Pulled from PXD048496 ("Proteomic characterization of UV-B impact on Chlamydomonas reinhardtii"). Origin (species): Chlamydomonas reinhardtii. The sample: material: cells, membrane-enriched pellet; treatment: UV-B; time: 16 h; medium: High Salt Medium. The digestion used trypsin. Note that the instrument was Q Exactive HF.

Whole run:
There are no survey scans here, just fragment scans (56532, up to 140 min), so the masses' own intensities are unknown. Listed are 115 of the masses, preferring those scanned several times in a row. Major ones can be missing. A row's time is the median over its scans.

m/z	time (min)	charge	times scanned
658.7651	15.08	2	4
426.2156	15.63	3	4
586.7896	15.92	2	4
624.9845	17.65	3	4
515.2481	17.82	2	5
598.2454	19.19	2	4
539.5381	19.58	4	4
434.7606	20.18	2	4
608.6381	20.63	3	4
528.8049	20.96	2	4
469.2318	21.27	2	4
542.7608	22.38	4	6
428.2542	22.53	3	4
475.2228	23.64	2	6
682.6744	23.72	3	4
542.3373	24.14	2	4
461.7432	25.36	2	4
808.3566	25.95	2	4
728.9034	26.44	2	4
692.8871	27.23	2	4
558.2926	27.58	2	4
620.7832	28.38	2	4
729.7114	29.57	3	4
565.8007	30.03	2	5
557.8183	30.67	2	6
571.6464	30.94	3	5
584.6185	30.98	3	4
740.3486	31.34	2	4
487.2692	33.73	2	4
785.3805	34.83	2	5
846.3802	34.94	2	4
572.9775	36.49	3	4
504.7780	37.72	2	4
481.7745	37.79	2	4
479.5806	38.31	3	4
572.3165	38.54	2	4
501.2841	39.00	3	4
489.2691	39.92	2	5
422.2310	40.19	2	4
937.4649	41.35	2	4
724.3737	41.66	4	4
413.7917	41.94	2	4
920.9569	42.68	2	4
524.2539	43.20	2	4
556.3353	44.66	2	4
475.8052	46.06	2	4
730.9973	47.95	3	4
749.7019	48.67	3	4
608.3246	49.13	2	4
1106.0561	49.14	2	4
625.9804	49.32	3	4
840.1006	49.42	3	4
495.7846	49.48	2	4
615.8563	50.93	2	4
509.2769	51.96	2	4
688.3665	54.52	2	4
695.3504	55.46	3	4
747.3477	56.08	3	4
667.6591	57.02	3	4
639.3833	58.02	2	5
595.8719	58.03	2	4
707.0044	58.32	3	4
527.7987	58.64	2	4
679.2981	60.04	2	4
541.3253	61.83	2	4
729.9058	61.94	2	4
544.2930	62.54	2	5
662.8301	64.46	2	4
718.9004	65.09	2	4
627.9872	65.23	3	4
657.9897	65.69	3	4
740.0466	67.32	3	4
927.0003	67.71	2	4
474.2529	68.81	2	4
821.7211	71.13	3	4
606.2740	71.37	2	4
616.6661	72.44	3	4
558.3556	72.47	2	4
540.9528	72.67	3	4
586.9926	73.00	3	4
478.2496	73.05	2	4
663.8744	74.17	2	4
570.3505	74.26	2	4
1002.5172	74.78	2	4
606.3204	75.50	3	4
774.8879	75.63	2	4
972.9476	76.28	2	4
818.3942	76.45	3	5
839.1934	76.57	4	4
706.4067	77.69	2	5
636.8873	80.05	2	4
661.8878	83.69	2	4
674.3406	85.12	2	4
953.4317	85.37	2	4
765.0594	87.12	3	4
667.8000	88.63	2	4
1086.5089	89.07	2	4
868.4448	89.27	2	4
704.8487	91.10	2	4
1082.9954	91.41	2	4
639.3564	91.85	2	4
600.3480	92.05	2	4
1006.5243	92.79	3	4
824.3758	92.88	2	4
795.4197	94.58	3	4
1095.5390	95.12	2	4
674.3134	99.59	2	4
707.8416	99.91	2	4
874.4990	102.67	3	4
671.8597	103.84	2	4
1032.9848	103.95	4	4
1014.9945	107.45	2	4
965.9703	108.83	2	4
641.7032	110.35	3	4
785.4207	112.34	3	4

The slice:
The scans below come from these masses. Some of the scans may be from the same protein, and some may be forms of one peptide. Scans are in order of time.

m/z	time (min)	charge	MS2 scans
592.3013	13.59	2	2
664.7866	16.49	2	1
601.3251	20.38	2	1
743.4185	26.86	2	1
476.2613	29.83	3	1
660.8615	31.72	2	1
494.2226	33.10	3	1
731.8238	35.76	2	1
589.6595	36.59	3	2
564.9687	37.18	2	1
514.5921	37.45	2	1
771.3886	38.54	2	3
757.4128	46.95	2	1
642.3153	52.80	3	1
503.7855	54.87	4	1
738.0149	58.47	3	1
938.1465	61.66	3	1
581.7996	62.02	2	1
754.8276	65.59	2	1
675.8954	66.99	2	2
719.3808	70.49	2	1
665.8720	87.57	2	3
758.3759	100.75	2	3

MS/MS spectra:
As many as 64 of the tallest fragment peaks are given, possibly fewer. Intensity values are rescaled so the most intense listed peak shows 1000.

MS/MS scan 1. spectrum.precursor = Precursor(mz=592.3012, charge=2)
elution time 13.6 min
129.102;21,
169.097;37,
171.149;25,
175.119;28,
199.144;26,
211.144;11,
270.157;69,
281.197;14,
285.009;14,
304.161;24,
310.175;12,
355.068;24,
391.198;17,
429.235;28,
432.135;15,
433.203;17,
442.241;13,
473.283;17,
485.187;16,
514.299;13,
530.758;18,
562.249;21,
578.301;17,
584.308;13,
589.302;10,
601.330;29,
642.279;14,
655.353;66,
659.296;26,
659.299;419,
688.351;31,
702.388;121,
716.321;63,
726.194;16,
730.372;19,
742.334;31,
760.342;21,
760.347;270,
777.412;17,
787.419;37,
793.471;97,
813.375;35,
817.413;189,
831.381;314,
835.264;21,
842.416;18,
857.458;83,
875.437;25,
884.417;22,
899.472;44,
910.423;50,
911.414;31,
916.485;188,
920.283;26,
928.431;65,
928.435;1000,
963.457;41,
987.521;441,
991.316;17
Assigned peaks: y1 +R (175.119) | y2 +E (304.161) | y3 +E (433.203) | y4 +E (562.249) | y5 +P (659.299) | y6 +T (760.347) | y7 +A (831.381) | y8 +P (928.435) | y6-H2O (742.334) | y7-H2O (813.375) | y8-H2O (910.423) | y8-NH3 (911.414) | int PA (169.097) | int LP (211.144) | int PEEE (485.187)
First choice: AALPATPEEER
Probability: 99%
Source protein: NADH:ubiquinone reductase (non-electrogenic) (CHLRE_19g750547v5, A0A2K3CNE3)

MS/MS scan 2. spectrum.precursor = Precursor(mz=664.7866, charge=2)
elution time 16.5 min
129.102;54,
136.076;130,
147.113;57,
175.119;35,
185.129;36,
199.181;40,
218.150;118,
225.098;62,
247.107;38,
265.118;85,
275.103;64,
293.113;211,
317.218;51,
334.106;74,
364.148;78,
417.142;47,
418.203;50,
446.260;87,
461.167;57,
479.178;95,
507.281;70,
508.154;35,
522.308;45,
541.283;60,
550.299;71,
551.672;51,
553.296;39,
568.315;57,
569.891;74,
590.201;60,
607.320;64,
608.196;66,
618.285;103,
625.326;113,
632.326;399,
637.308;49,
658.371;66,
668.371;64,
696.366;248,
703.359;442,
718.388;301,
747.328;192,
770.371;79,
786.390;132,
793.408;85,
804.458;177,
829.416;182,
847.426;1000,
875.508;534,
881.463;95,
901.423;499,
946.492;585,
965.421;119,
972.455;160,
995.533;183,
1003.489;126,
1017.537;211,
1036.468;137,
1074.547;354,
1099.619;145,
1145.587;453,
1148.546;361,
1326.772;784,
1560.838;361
Assigned peaks: y1 +K (147.113) | y2 +A (218.150) | y3 +V (317.218) | y4 +E (446.260) | y6 +GE (632.326) | y7 +A (703.359) | y9 +DM[Oxidation] (965.421) | y10 +A (1036.468) | b2 +[Formyl]-TY (293.113) | b3 +A (364.148) | b4 +D (479.178) | y1-H2O (129.102) | y9-CH4SO (901.423) | b2-H2O (275.103) | b4-H2O (461.167) | b5-H2O (608.196) | a2 (265.118) | int ADM[Oxidation] (334.106) | imm(Y) (136.076)
First choice: [Formyl]-TYADM[Oxidation]AGEEVAK
Probability: 85%
Source protein: CR057 protein (CHLRE_03g172300v5, Q84X74)

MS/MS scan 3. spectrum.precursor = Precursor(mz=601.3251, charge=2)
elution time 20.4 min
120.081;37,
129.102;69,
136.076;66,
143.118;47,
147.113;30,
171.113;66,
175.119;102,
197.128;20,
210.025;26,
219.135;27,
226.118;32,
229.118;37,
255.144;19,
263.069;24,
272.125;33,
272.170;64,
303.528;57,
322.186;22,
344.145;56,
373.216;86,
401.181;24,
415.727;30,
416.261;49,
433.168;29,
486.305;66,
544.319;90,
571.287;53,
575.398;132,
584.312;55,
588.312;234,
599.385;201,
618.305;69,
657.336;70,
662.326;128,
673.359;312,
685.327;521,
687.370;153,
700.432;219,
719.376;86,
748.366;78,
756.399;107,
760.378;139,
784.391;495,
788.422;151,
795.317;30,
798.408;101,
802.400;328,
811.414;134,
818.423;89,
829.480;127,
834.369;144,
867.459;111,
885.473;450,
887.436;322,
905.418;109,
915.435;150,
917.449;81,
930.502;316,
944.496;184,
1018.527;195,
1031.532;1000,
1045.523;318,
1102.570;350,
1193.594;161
Assigned peaks: y1 +R (175.119) | y2 +P (272.170) | y3 +T (373.216) | y4 +L (486.305) | y5 +L (599.385) | y6 +T (700.432) | y7 +E (829.480) | y8 +D (944.496) | y9 +S (1031.532) | y10 +A (1102.570) | b2 +VA (171.113) | y2-NH3 (255.144) | b8-H2O (811.414) | a2 (143.118)
First choice: VASDETLLTPR
Probability: 99%
Source protein: Magnesium-protoporphyrin IX monomethyl ester [oxidative] cyclase 2, chloroplastic (CTH1, Q9AR22)

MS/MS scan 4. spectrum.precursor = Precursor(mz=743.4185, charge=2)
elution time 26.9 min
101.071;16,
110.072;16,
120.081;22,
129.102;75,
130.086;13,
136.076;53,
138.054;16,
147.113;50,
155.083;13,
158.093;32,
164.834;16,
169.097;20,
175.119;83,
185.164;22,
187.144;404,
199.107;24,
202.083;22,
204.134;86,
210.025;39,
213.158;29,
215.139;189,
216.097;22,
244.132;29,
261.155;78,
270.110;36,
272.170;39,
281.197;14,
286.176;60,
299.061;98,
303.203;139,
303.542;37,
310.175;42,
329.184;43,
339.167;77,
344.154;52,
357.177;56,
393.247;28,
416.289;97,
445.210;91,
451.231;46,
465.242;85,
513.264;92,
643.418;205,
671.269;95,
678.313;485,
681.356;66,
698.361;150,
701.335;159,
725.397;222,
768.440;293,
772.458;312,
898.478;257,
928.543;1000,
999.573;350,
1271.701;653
Assigned peaks: y1 +K (147.113) | y2 +G (204.134) | y3 +V (303.203) | y4 +I (416.289) | y7 +GAV (643.418) | y8 +E (772.458) | y10 +GV (928.543) | y11 +A (999.573) | y14 +ASN (1271.701) | b2 +TI (215.139) | b3 +A (286.176) | y1-H2O (129.102) | y1-NH3 (130.086) | a2 (187.144) | int VI-CO (185.164) | int SN (202.083) | int VI (213.158) | int ASNA (344.154) | int AGVE (357.177)
First choice: TIASNAGVEGAVIVGK
Probability: 99%
Source protein: Mitochondrial chaperonin 60 (cpn60C, I2FKQ9)

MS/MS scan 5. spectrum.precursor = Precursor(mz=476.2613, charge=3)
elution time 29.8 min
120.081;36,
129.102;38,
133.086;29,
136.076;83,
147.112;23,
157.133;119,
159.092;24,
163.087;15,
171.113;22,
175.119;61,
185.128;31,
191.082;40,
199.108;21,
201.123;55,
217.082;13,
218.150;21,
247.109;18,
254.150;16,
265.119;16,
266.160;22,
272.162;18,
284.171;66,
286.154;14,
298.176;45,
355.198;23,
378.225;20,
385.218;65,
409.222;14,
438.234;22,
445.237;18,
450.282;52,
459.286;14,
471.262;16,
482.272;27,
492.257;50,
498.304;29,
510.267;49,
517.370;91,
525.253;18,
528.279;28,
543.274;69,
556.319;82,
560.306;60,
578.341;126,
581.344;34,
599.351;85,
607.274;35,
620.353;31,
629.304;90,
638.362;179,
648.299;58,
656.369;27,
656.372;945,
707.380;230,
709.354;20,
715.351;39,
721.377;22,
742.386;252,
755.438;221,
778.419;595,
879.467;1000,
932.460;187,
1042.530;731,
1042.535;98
Assigned peaks: y1 +R (175.119) | y3 +FK (450.282) | y4 +Q (578.341) | y5 +E (707.380) | y6 +A (778.419) | y7 +T (879.467) | y8 +Y (1042.530) | b2 +AI (185.128) | b3 +S (272.162) | b3-H2O (254.150) | a2 (157.133) | int IS (201.123) | int YT-H2O (247.109) | int YT (265.119) | imm(F) (120.081) | imm(Y) (136.076)
First choice: AISLYTAEQFKR
Probability: 99%
Source protein: NADH:ubiquinone reductase (non-electrogenic) (CHLRE_19g750547v5, A0A2K3CNE3)

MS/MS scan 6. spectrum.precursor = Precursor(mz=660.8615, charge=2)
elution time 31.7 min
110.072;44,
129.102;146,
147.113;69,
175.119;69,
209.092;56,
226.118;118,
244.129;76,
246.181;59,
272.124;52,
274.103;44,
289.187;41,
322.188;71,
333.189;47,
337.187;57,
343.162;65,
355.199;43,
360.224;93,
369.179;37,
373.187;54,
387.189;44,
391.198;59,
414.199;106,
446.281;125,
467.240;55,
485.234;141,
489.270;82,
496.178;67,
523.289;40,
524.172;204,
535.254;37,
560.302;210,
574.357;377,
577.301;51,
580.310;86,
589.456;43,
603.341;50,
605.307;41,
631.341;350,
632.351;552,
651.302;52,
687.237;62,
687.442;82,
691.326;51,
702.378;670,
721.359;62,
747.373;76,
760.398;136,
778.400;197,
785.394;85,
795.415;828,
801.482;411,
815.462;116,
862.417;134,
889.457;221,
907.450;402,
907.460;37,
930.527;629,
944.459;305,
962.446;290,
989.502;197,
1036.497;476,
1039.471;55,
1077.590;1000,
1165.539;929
Assigned peaks: y1 +K (147.113) | y2 +V (246.181) | y6 (574.357) | y7 +I (687.442) | y8 +N (801.482) | y9 +E (930.527) | y10 +F (1077.590) | y11^2+ +K (603.341) | b2 +DK (244.129) | b3 +F (391.198) | b6 +ENI (747.373) | b9 +GAS (962.446) | y1-H2O (129.102) | b2-H2O (226.118) | b3-H2O (373.187) | b9-H2O (944.459) | int ENIG (414.199)
First choice: DKFENIGASLVK
Probability: 99%
Source protein: Mitochondrial chaperonin 60 (cpn60C, I2FKQ9)
Probably mixed in: KPEPAGPTEEEIAAAEAAAK (3+, m/z 660.67): y3 (289.187) | b3 (355.199) | y4 (360.224) | y5 (489.270) | b5 (523.289) | y6 (560.302) | b6 (580.310) | y7 (631.341) | y8 (702.378) | y9 (815.462) | b9 (907.450) | b10 (1036.497) | b11 (1165.539)

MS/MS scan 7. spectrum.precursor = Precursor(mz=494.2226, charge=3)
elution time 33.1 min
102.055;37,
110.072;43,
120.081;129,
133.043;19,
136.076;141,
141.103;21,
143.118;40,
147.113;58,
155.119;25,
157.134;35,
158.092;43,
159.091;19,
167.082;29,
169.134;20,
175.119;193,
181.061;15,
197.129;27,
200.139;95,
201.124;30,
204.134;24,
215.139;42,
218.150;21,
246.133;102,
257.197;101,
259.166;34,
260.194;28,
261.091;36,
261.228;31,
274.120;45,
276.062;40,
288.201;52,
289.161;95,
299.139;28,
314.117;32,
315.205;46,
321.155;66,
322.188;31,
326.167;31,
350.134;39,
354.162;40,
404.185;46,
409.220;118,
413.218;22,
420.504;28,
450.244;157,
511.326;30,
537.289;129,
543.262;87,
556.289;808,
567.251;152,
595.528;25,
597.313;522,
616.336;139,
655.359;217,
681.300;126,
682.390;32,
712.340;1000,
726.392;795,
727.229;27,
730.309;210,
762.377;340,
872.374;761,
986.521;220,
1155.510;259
Assigned peaks: y1 +R (175.119) | y2 +N (289.161) | y3 +D (404.185) | y4 +Y (567.251) | y5 +Y (730.309) | y1-NH3 (158.092) | b3-H2O (274.120) | imm(F) (120.081) | imm(C(cam)) (133.043) | imm(Y) (136.076)
First choice: FGSVSC[Carbamidomethyl]LYYDNR
Probability: 90%
Source protein: Ribulose bisphosphate carboxylase small subunit, chloroplastic 1 (RBCS1, P00873) (or a close relative)

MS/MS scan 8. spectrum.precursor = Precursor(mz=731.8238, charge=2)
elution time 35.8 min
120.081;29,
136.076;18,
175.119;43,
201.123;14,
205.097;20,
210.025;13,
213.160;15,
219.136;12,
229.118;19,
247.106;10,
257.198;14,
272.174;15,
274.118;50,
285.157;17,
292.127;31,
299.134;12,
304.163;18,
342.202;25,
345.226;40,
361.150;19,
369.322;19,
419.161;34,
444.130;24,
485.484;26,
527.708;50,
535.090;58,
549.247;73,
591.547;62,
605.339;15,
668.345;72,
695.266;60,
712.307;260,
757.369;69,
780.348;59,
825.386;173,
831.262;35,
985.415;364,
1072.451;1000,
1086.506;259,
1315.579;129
Relative to scan 7, this peptide measures about 18.01 Da lighter. Recurring here: scan 7's y1. Shifted by that mass: that scan's y4 to 549.247, y5 to 712.307.
Assigned peaks: y1 +R (175.119) | y4 +YD[Dehydrated]N (549.247) | y5 +Y (712.307) | y6 +L (825.386) | y7 +C[Carbamidomethyl] (985.415) | y8 +S (1072.451) | y11 +GSV (1315.579) | b2 +FG (205.097) | b3 +S (292.127) | y5-NH3 (695.266) | b3-H2O (274.118) | imm(F) (120.081) | imm(Y) (136.076)
First choice: FGSVSC[Carbamidomethyl]LYYD[Dehydrated]NR
Probability: 85%
Source protein: Ribulose bisphosphate carboxylase small subunit, chloroplastic 1 (RBCS1, P00873) (or a close relative)

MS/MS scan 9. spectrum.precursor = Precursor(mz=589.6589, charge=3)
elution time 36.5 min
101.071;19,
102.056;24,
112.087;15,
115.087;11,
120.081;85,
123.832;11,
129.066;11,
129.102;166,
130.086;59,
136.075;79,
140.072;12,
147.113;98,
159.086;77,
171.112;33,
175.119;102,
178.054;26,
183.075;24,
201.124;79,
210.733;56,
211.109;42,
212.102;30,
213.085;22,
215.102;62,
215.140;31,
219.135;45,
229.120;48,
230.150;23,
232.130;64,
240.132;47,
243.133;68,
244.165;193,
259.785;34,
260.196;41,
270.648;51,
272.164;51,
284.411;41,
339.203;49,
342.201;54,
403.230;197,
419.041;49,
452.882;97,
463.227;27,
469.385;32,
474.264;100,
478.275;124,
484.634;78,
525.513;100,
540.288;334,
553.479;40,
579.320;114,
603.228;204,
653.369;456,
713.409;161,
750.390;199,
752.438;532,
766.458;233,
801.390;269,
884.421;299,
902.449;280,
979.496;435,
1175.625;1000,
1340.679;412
Assigned peaks: y1 +K (147.113) | y5 (403.230) | y6 +H (540.288) | y6^2+ (270.648) | y7 +L (653.369) | y8 +V (752.438) | b2 +[Formyl]-IT (243.133) | b3 +V (342.201) | b7 (801.390) | b8 +T (902.449) | y1-H2O (129.102) | y1-NH3 (130.086) | y2-NH3 (201.124) | a2 (215.140)
First choice: [Formyl]-ITVTKDDTIVLHGAGAK
Probability: 85%
Source protein: Mitochondrial chaperonin 60 (cpn60C, I2FKQ9)

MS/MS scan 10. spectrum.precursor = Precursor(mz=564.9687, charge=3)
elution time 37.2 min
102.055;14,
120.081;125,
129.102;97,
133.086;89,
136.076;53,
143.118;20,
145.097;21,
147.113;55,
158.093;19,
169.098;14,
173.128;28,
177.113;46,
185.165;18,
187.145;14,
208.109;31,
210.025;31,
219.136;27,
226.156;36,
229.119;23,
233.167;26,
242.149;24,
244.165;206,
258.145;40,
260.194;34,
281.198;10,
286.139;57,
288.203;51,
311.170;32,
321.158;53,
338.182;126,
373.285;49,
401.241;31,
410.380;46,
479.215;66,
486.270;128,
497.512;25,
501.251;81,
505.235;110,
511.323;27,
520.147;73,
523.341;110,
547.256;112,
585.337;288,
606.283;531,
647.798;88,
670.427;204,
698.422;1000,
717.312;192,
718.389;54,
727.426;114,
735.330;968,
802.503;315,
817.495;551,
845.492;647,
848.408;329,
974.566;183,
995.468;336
Assigned peaks: y4 (505.235) | y5 +T (606.283) | y6 +E (735.330) | y7 +L (848.408) | y8 +F (995.468) | b4 (486.270) | b5 +V (585.337) | b6 +L (698.422) | b7 +F (845.492) | y1-NH3 (158.093) | y6-H2O (717.312) | a6 (670.427) | a7 (817.495) | int EV (229.119) | imm(E) (102.055) | imm(F) (120.081)
First choice: LRSEVLFLETNSER
Probability: 99%
Source protein: Uncharacterized protein (CHLRE_03g182600v5, A8JH69)

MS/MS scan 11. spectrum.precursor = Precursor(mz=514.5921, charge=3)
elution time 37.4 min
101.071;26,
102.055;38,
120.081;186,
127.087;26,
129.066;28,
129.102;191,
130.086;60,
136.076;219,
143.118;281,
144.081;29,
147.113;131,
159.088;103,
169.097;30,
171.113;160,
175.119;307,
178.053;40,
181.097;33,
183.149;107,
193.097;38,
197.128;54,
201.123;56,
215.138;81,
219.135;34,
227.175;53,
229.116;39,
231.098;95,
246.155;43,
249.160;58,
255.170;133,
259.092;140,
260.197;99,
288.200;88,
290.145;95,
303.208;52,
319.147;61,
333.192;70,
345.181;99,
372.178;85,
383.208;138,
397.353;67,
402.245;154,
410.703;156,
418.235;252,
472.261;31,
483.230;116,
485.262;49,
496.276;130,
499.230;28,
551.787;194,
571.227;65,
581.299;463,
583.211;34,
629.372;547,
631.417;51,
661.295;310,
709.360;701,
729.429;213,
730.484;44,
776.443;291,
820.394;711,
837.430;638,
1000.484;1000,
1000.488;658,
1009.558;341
Assigned peaks: y1 +R (175.119) | y2 +D (290.145) | y3 +K (418.235) | y4 +Y (581.299) | y5 +Q (709.360) | y6 +Q (837.430) | y7 +Y (1000.484) | b2 +GL (171.113) | y6-NH3 (820.394) | y6-NH3^2+ (410.703) | a2 (143.118) | int EE-CO (231.098) | int EE (259.092) | int LEE (372.178) | int LEEL (485.262) | imm(Q) (101.071) | imm(E) (102.055) | imm(Y) (136.076)
First choice: GLEELYQQYKDR
Probability: 99%
Source protein: Glutathione peroxidase-like peroxiredoxin GPX5 (GPX5, O22448)

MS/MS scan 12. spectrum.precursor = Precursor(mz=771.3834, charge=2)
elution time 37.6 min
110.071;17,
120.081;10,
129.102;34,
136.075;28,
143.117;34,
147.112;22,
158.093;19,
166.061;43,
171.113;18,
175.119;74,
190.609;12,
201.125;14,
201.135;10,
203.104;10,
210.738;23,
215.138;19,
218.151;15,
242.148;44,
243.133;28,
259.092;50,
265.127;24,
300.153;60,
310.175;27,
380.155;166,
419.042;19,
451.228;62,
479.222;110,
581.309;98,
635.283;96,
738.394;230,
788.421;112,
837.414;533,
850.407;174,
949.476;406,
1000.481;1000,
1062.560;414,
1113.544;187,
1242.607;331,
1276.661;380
Same neutral mass as scan 11, in a different charge state and at about the same time. Recurring here: that scan's b2, y1, y4, y6 and y7.
Assigned peaks: y1 +R (175.119) | y4 +YKD (581.309) | y6 +QQ (837.414) | y7 +Y (1000.481) | y9 +EL (1242.607) | b2 +GL (171.113) | b3 +E (300.153) | y1-NH3 (158.093) | a2 (143.117) | int LE-CO (215.138) | int LE (243.133) | int EE (259.092) | imm(Y) (136.075)
First choice: GLEELYQQYKDR
Probability: 99%
Source protein: Glutathione peroxidase-like peroxiredoxin GPX5 (GPX5, O22448)

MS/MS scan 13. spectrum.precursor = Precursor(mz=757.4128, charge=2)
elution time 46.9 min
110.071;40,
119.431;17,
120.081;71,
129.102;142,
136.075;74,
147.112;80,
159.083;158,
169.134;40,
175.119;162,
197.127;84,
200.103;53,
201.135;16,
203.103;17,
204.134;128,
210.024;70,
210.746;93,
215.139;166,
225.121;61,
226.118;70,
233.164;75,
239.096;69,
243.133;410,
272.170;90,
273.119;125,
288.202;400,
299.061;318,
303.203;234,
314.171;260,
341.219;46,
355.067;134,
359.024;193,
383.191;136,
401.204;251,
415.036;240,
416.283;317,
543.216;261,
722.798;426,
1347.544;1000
Assigned peaks: y1 +K (147.112) | y2 +G (204.134) | y3 +V (303.203) | y4 +I (416.283) | b2 +[Formyl]-TI (243.133) | b3 +A (314.171) | b4 +S (401.204) | y1-H2O (129.102) | b2-H2O (225.121) | b4-H2O (383.191) | a2 (215.139) | int ASN (273.119) | int GAVI (341.219)
First choice: [Formyl]-TIASNAGVEGAVIVGK
Probability: 40%
Source protein: Mitochondrial chaperonin 60 (cpn60C, I2FKQ9), if the peptide is right

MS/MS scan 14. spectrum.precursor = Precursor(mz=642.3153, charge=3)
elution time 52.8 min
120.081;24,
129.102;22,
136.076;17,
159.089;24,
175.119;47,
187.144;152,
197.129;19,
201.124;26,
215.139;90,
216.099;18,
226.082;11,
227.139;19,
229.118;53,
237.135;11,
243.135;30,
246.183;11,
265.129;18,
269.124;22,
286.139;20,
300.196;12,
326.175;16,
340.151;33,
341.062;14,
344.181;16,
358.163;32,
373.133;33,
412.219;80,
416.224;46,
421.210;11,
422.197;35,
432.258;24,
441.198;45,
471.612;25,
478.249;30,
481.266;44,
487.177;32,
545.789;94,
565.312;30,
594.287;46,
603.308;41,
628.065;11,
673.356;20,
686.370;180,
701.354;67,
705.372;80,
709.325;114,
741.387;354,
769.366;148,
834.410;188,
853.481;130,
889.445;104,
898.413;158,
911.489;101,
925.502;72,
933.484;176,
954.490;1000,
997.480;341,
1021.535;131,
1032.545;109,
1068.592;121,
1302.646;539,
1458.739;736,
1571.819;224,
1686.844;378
Assigned peaks: y1 +R (175.119) | y4 +KFD (565.312) | y6 +GM[Oxidation] (769.366) | y7 +E (898.413) | y8 +V (997.480) | b2 +TL (215.139) | b3 +E (344.181) | y6-CH4SO (705.372) | y7-CH4SO (834.410) | y8-CH4SO (933.484) | y9-CH4SO (1032.545) | b2-H2O (197.129) | b3-H2O (326.175) | b4-NH3 (441.198) | a2 (187.144) | imm(F) (120.081)
First choice: TLENELEVVEGM[Oxidation]KFDR
Probability: 90%
Source protein: Mitochondrial chaperonin 60 (cpn60C, I2FKQ9)

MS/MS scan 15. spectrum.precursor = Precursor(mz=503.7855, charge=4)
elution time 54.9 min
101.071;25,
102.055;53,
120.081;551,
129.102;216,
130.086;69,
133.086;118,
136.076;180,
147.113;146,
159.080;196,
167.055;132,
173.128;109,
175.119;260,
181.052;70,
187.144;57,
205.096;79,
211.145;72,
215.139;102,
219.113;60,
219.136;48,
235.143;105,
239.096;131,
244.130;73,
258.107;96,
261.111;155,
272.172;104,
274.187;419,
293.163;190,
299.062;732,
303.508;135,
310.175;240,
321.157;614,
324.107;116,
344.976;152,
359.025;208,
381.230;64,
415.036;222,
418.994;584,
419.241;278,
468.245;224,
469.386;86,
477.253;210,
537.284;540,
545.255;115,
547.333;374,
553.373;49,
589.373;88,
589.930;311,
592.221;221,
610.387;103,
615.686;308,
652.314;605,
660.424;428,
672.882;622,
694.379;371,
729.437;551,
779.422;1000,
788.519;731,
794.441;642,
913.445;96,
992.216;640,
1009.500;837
Assigned peaks: y1 +R (175.119) | y3 +PF (419.241) | y4 +K (547.333) | y5 +I (660.424) | y6 +K (788.519) | y12^2+ (672.882) | y13^2+ +L (729.437) | a2 (173.128) | int DAA (258.107) | imm(E) (102.055) | imm(F) (120.081)
First choice: VTGAPELDAALADKIKPFR
Probability: 90%
Source protein: NADH:ubiquinone reductase (non-electrogenic) (CHLRE_19g750547v5, A0A2K3CNE3)

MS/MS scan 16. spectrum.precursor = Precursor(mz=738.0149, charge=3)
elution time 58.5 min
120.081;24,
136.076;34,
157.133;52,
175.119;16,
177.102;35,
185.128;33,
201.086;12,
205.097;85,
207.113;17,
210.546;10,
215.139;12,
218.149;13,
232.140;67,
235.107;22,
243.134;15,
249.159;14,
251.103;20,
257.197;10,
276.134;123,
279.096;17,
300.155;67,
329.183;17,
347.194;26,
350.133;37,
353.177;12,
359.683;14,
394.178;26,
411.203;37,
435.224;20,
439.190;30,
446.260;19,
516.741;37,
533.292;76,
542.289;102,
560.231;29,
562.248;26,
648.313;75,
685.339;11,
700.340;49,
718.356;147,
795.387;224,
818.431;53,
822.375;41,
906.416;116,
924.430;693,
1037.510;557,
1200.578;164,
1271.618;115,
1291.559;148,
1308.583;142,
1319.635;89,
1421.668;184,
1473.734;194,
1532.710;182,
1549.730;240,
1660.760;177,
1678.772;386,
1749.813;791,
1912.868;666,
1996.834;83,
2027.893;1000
Assigned peaks: y1 +R (175.119) | y2 +G (232.140) | y6 (718.356) | y6^2+ (359.683) | y9^2+ +QAD (516.741) | y11 +FE (1308.583) | y12 +L (1421.668) | y13 +Q (1549.730) | y14 +E (1678.772) | y15 +A (1749.813) | y16 +Y (1912.868) | y17 +D (2027.893) | b2 +AL (185.128) | b3 +D (300.155) | y4-H2O^2+ (243.134) | y6-H2O (700.340) | y13-NH3 (1532.710) | y14-H2O (1660.760) | b11-NH3 (1291.559) | b16-H2O^2+ (924.430) | a2 (157.133) | int AE (201.086) | int YA-CO (207.113) | int YA (235.107) | int DY-CO (251.103) | int DY (279.096) | int DYA (350.133) | imm(F) (120.081) | imm(Y) (136.076)
First choice: ALDYAEQLFEQADTNRDGR
Probability: 99%
Source protein: NADH:ubiquinone reductase (non-electrogenic) (CHLRE_19g750547v5, A0A2K3CNE3)
Probably mixed in: GFAYIEFDSVEAK (2+, m/z 738.35): b2 (205.097) | y2 (218.149) | b3 (276.134) | y3 (347.194) | y4 (446.260) | y5 (533.292) | y6 (648.313) | y7 (795.387) | y9 (1037.510) | y10 (1200.578) | y11 (1271.618)

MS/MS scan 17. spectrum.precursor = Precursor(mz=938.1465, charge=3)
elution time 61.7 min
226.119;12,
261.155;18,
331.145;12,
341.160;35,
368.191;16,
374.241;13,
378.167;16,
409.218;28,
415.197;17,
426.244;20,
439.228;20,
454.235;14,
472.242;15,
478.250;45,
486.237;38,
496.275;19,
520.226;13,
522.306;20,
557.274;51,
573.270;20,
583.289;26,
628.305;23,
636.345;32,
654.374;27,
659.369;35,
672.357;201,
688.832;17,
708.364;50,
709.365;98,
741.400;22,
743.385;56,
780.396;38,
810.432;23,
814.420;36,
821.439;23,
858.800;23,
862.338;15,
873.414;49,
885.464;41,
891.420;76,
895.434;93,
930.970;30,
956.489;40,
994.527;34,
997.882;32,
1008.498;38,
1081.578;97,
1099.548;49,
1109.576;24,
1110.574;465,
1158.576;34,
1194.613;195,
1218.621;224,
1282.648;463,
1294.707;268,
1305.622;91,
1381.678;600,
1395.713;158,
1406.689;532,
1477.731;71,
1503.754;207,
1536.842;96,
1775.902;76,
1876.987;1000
Assigned peaks: y6 (672.357) | y7 +A (743.385) | y8 +A (814.420) | y9 +A (885.464) | y10 +A (956.489) | y12 +PG (1110.574) | y29^2+ (1282.648) | b10 (891.420) | b13 +PVA (1158.576) | b14 +M[Oxidation] (1305.622) | b6-H2O (573.270) | b10-H2O (873.414) | int APG (226.119) | int PGAAA (368.191) | int PVAM[Oxidation] (415.197) | int PGAAAA (439.228) | int PVAM[Oxidation]A (486.237) | int PVAM[Oxidation]AA (557.274)
First choice: TFGVDASAAAPVAM[Oxidation]AAIAAPGAAAAPAVEEK
Probability: 90%
Source protein: Uncharacterized protein (CHLRE_13g581650v5, A0A2K3D0E8)

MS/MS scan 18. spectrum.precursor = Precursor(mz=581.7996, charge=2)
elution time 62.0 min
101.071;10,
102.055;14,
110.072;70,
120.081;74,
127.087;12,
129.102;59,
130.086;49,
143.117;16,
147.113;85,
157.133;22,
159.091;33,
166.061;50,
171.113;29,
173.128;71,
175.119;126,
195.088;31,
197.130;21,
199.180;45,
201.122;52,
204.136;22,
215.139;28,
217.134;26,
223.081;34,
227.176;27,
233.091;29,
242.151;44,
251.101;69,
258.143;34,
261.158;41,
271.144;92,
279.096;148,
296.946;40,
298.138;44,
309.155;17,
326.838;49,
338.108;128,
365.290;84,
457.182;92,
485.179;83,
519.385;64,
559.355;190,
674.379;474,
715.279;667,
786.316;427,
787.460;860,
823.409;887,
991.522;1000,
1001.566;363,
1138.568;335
Assigned peaks: y1 +K (147.113) | b1 +[Formyl]-H (166.061) | b2 +G (223.081) | b3 +D (338.108) | b4 +F (485.179) | y1-H2O (129.102) | y1-NH3 (130.086) | b6-H2O (715.279) | b7-H2O (786.316) | a2 (195.088) | a4 (457.182) | imm(H) (110.072) | imm(F) (120.081)
First choice: [Formyl]-HGDFFTAVLK
Probability: 90%
Source protein: Magnesium-protoporphyrin IX monomethyl ester [oxidative] cyclase 2, chloroplastic (CTH1, Q9AR22)

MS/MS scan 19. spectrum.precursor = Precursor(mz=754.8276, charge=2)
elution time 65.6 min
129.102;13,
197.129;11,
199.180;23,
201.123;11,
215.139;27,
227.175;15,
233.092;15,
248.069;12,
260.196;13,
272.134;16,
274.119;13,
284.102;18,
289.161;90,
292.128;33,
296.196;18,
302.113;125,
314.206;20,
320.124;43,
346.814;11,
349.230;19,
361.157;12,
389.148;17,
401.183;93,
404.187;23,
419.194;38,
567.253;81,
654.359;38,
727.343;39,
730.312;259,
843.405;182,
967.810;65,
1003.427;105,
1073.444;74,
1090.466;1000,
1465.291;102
Relative to scan 7, this peptide measures about 27.99 Da heavier. Recurring here: scan 7's y2, y3, y4 and y5.
Assigned peaks: y2 +NR (289.161) | y3 +D (404.187) | y4 +Y (567.253) | y5 +Y (730.312) | y6 +L (843.405) | y7 +C[Carbamidomethyl] (1003.427) | y8 +S (1090.466) | b2 +[Formyl]-FG (233.092) | b3 +S (320.124) | b4 +V (419.194) | y2-NH3 (272.134) | y8-NH3 (1073.444) | b3-H2O (302.113) | b4-H2O (401.183) | a3 (292.128) | int SC[Carbamidomethyl] (248.069)
First choice: [Formyl]-FGSVSC[Carbamidomethyl]LYYDNR
Probability: 85%
Source protein: Ribulose bisphosphate carboxylase small subunit, chloroplastic 1 (RBCS1, P00873) (or a close relative)

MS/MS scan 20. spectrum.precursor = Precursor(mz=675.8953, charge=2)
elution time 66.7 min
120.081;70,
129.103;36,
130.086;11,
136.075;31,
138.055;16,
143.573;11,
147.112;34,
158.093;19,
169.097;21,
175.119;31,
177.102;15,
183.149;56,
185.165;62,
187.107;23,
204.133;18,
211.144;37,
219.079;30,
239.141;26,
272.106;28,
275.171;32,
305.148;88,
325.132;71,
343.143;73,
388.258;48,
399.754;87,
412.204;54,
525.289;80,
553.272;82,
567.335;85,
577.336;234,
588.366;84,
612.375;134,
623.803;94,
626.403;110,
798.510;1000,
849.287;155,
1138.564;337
Assigned peaks: y1 +K (147.112) | y2 +Q (275.171) | y3 +L (388.258) | y5 +SL (588.366) | y7 +PI (798.510) | y7^2+ (399.754) | b2 +C[Pyro-carbamidomethyl]K (272.106) | b3 +A (343.143) | b5 +PL (553.272) | y1-H2O (129.103) | y1-NH3 (130.086) | b3-H2O (325.132) | int AP (169.097) | int PL-CO (183.149) | int PL (211.144)
First choice: C[Pyro-carbamidomethyl]KAPLPISLLQK
Probability: 75%
Source protein: Uncharacterized protein (CHLRE_03g182600v5, A8JH69), if the peptide is right

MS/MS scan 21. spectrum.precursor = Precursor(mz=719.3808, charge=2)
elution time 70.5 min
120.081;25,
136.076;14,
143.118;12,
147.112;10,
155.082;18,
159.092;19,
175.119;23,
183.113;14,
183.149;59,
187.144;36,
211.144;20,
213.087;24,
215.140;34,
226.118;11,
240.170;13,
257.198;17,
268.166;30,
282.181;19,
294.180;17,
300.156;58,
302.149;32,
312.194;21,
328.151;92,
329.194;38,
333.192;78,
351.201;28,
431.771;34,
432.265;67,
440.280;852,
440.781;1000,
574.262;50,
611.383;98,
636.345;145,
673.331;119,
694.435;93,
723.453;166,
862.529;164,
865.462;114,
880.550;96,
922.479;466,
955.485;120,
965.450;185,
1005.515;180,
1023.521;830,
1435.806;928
Assigned peaks: y1 +K (147.112) | y2 +W (333.192) | y3 +V (432.265) | y5 +GF (636.345) | y8 +TGA (865.462) | y9 +G (922.479) | y10 +T (1023.521) | b3 +FGP (302.149) | y10-H2O (1005.515) | int GPL (268.166) | int PLT-H2O (294.180) | int PLT (312.194) | imm(F) (120.081) | imm(W) (159.092)
First choice: FGPLTGTGAGFVWK
Probability: 99%
Source protein: NADH:ubiquinone reductase (non-electrogenic) (CHLRE_19g750547v5, A0A2K3CNE3)

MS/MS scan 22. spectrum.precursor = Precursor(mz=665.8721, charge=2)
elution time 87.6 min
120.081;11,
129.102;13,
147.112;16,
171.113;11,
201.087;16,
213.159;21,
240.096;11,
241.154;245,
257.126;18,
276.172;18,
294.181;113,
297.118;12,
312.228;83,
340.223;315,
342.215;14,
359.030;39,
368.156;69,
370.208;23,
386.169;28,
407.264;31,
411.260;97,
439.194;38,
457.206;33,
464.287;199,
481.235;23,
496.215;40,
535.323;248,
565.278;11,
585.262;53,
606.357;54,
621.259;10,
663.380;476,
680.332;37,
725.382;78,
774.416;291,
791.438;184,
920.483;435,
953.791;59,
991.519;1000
Assigned peaks: y1 +K (147.112) | y2 +F (294.181) | y3 +L (407.264) | y4 +G (464.287) | y5 +A (535.323) | y6 +A (606.357) | y7 +G (663.380) | y8 +Q (791.438) | y9 +E (920.483) | y10 +A (991.519) | b2 +[Formyl]-VL (241.154) | b3 +V (340.223) | b4 +A (411.260) | b7 +EQG (725.382) | y1-H2O (129.102) | y2-H2O (276.172) | y8-NH3 (774.416) | a2 (213.159) | a3 (312.228) | int VA (171.113) | int AE (201.087) | int QGA (257.126) | int AEQG (386.169) | imm(F) (120.081)
First choice: [Formyl]-VLVAEQGAAGLFK
Probability: 90%
Source protein: CR057 protein (CHLRE_03g172300v5, Q84X74)

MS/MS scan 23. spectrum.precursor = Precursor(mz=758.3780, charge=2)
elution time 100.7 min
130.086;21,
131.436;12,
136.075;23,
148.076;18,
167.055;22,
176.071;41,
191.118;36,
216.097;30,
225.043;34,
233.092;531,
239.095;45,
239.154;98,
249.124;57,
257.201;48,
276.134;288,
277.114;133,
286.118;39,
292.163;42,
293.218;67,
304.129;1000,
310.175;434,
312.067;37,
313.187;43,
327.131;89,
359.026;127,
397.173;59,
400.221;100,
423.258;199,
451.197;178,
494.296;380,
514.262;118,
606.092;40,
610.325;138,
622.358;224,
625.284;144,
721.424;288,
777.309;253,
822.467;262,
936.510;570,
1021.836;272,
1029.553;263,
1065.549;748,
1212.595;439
Assigned peaks: y2 +YK (310.175) | y3 +I (423.258) | y4 +A (494.296) | y5 +Q (622.358) | y6 +V (721.424) | y7 +T (822.467) | y8 +N (936.510) | y9 +E (1065.549) | b1 +[Formyl]-F (176.071) | b2 +G (233.092) | b3 +A (304.129) | b4 +F (451.197) | y1-NH3 (130.086) | y2-H2O (292.163) | b3-H2O (286.118) | b7-H2O (777.309) | a1 (148.076) | a3 (276.134) | int NT (216.097) | int QAI (313.187) | int TVQA (400.221) | imm(Y) (136.075)
First choice: [Formyl]-FGAFENTVQAIYK
Probability: 90%
Source protein: CR057 protein (CHLRE_03g172300v5, Q84X74)

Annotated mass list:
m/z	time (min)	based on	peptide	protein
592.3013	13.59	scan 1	AALPATPEEER	NADH:ubiquinone reductase (non-electrogenic) (A0A2K3CNE3)
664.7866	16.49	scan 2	[Formyl]-TYADM[Oxidation]AGEEVAK	CR057 protein (Q84X74)
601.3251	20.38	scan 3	VASDETLLTPR	CTH1
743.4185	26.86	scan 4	TIASNAGVEGAVIVGK	cpn60C
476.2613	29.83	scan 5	AISLYTAEQFKR	NADH:ubiquinone reductase (non-electrogenic) (A0A2K3CNE3)
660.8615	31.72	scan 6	DKFENIGASLVK	cpn60C
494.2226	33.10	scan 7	FGSVSC[Carbamidomethyl]LYYDNR	RBCS1 (or a close relative)
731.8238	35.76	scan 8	FGSVSC[Carbamidomethyl]LYYD[Dehydrated]NR	RBCS1 (or a close relative)
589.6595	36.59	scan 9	[Formyl]-ITVTKDDTIVLHGAGAK	cpn60C
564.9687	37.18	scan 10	LRSEVLFLETNSER	Uncharacterized protein (A8JH69)
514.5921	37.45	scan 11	GLEELYQQYKDR	GPX5
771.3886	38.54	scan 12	GLEELYQQYKDR	GPX5
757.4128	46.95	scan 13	[Formyl]-TIASNAGVEGAVIVGK (only a guess)	cpn60C, if the peptide is right
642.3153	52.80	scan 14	TLENELEVVEGM[Oxidation]KFDR	cpn60C
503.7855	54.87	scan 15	VTGAPELDAALADKIKPFR	NADH:ubiquinone reductase (non-electrogenic) (A0A2K3CNE3)
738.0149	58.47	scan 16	ALDYAEQLFEQADTNRDGR	NADH:ubiquinone reductase (non-electrogenic) (A0A2K3CNE3)
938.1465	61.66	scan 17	TFGVDASAAAPVAM[Oxidation]AAIAAPGAAAAPAVEEK	Uncharacterized protein (A0A2K3D0E8)
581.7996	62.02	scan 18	[Formyl]-HGDFFTAVLK	CTH1
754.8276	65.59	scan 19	[Formyl]-FGSVSC[Carbamidomethyl]LYYDNR	RBCS1 (or a close relative)
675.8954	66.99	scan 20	C[Pyro-carbamidomethyl]KAPLPISLLQK (uncertain)	Uncharacterized protein (A8JH69), if the peptide is right
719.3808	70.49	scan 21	FGPLTGTGAGFVWK	NADH:ubiquinone reductase (non-electrogenic) (A0A2K3CNE3)
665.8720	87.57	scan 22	[Formyl]-VLVAEQGAAGLFK	CR057 protein (Q84X74)
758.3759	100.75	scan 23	[Formyl]-FGAFENTVQAIYK	CR057 protein (Q84X74)

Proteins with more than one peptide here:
- Scans 1, 5, 15, 16 and 21: 5 peptides of NADH:ubiquinone reductase (non-electrogenic) (CHLRE_19g750547v5, A0A2K3CNE3). These scans cover residues 228-238, 297-308, 401-419, 549-567 and 589-602 of its 635 residues.
- Scans 2, 22 and 23: 3 peptides of CR057 protein (CHLRE_03g172300v5, Q84X74). These scans cover residues 106-118, 144-155 and 232-244 of its 351 residues.
- Scans 3 and 18: 2 peptides of Magnesium-protoporphyrin IX monomethyl ester [oxidative] cyclase 2, chloroplastic (CTH1, Q9AR22). These scans cover residues 57-67 and 257-266 of its 407 residues.
- Scans 4, 6, 9 and 14: 4 peptides of Mitochondrial chaperonin 60 (cpn60C, I2FKQ9). These scans cover residues 91-102, 209-224, 350-366 and 482-497 of its 571 residues. Scan 13 may belong here too.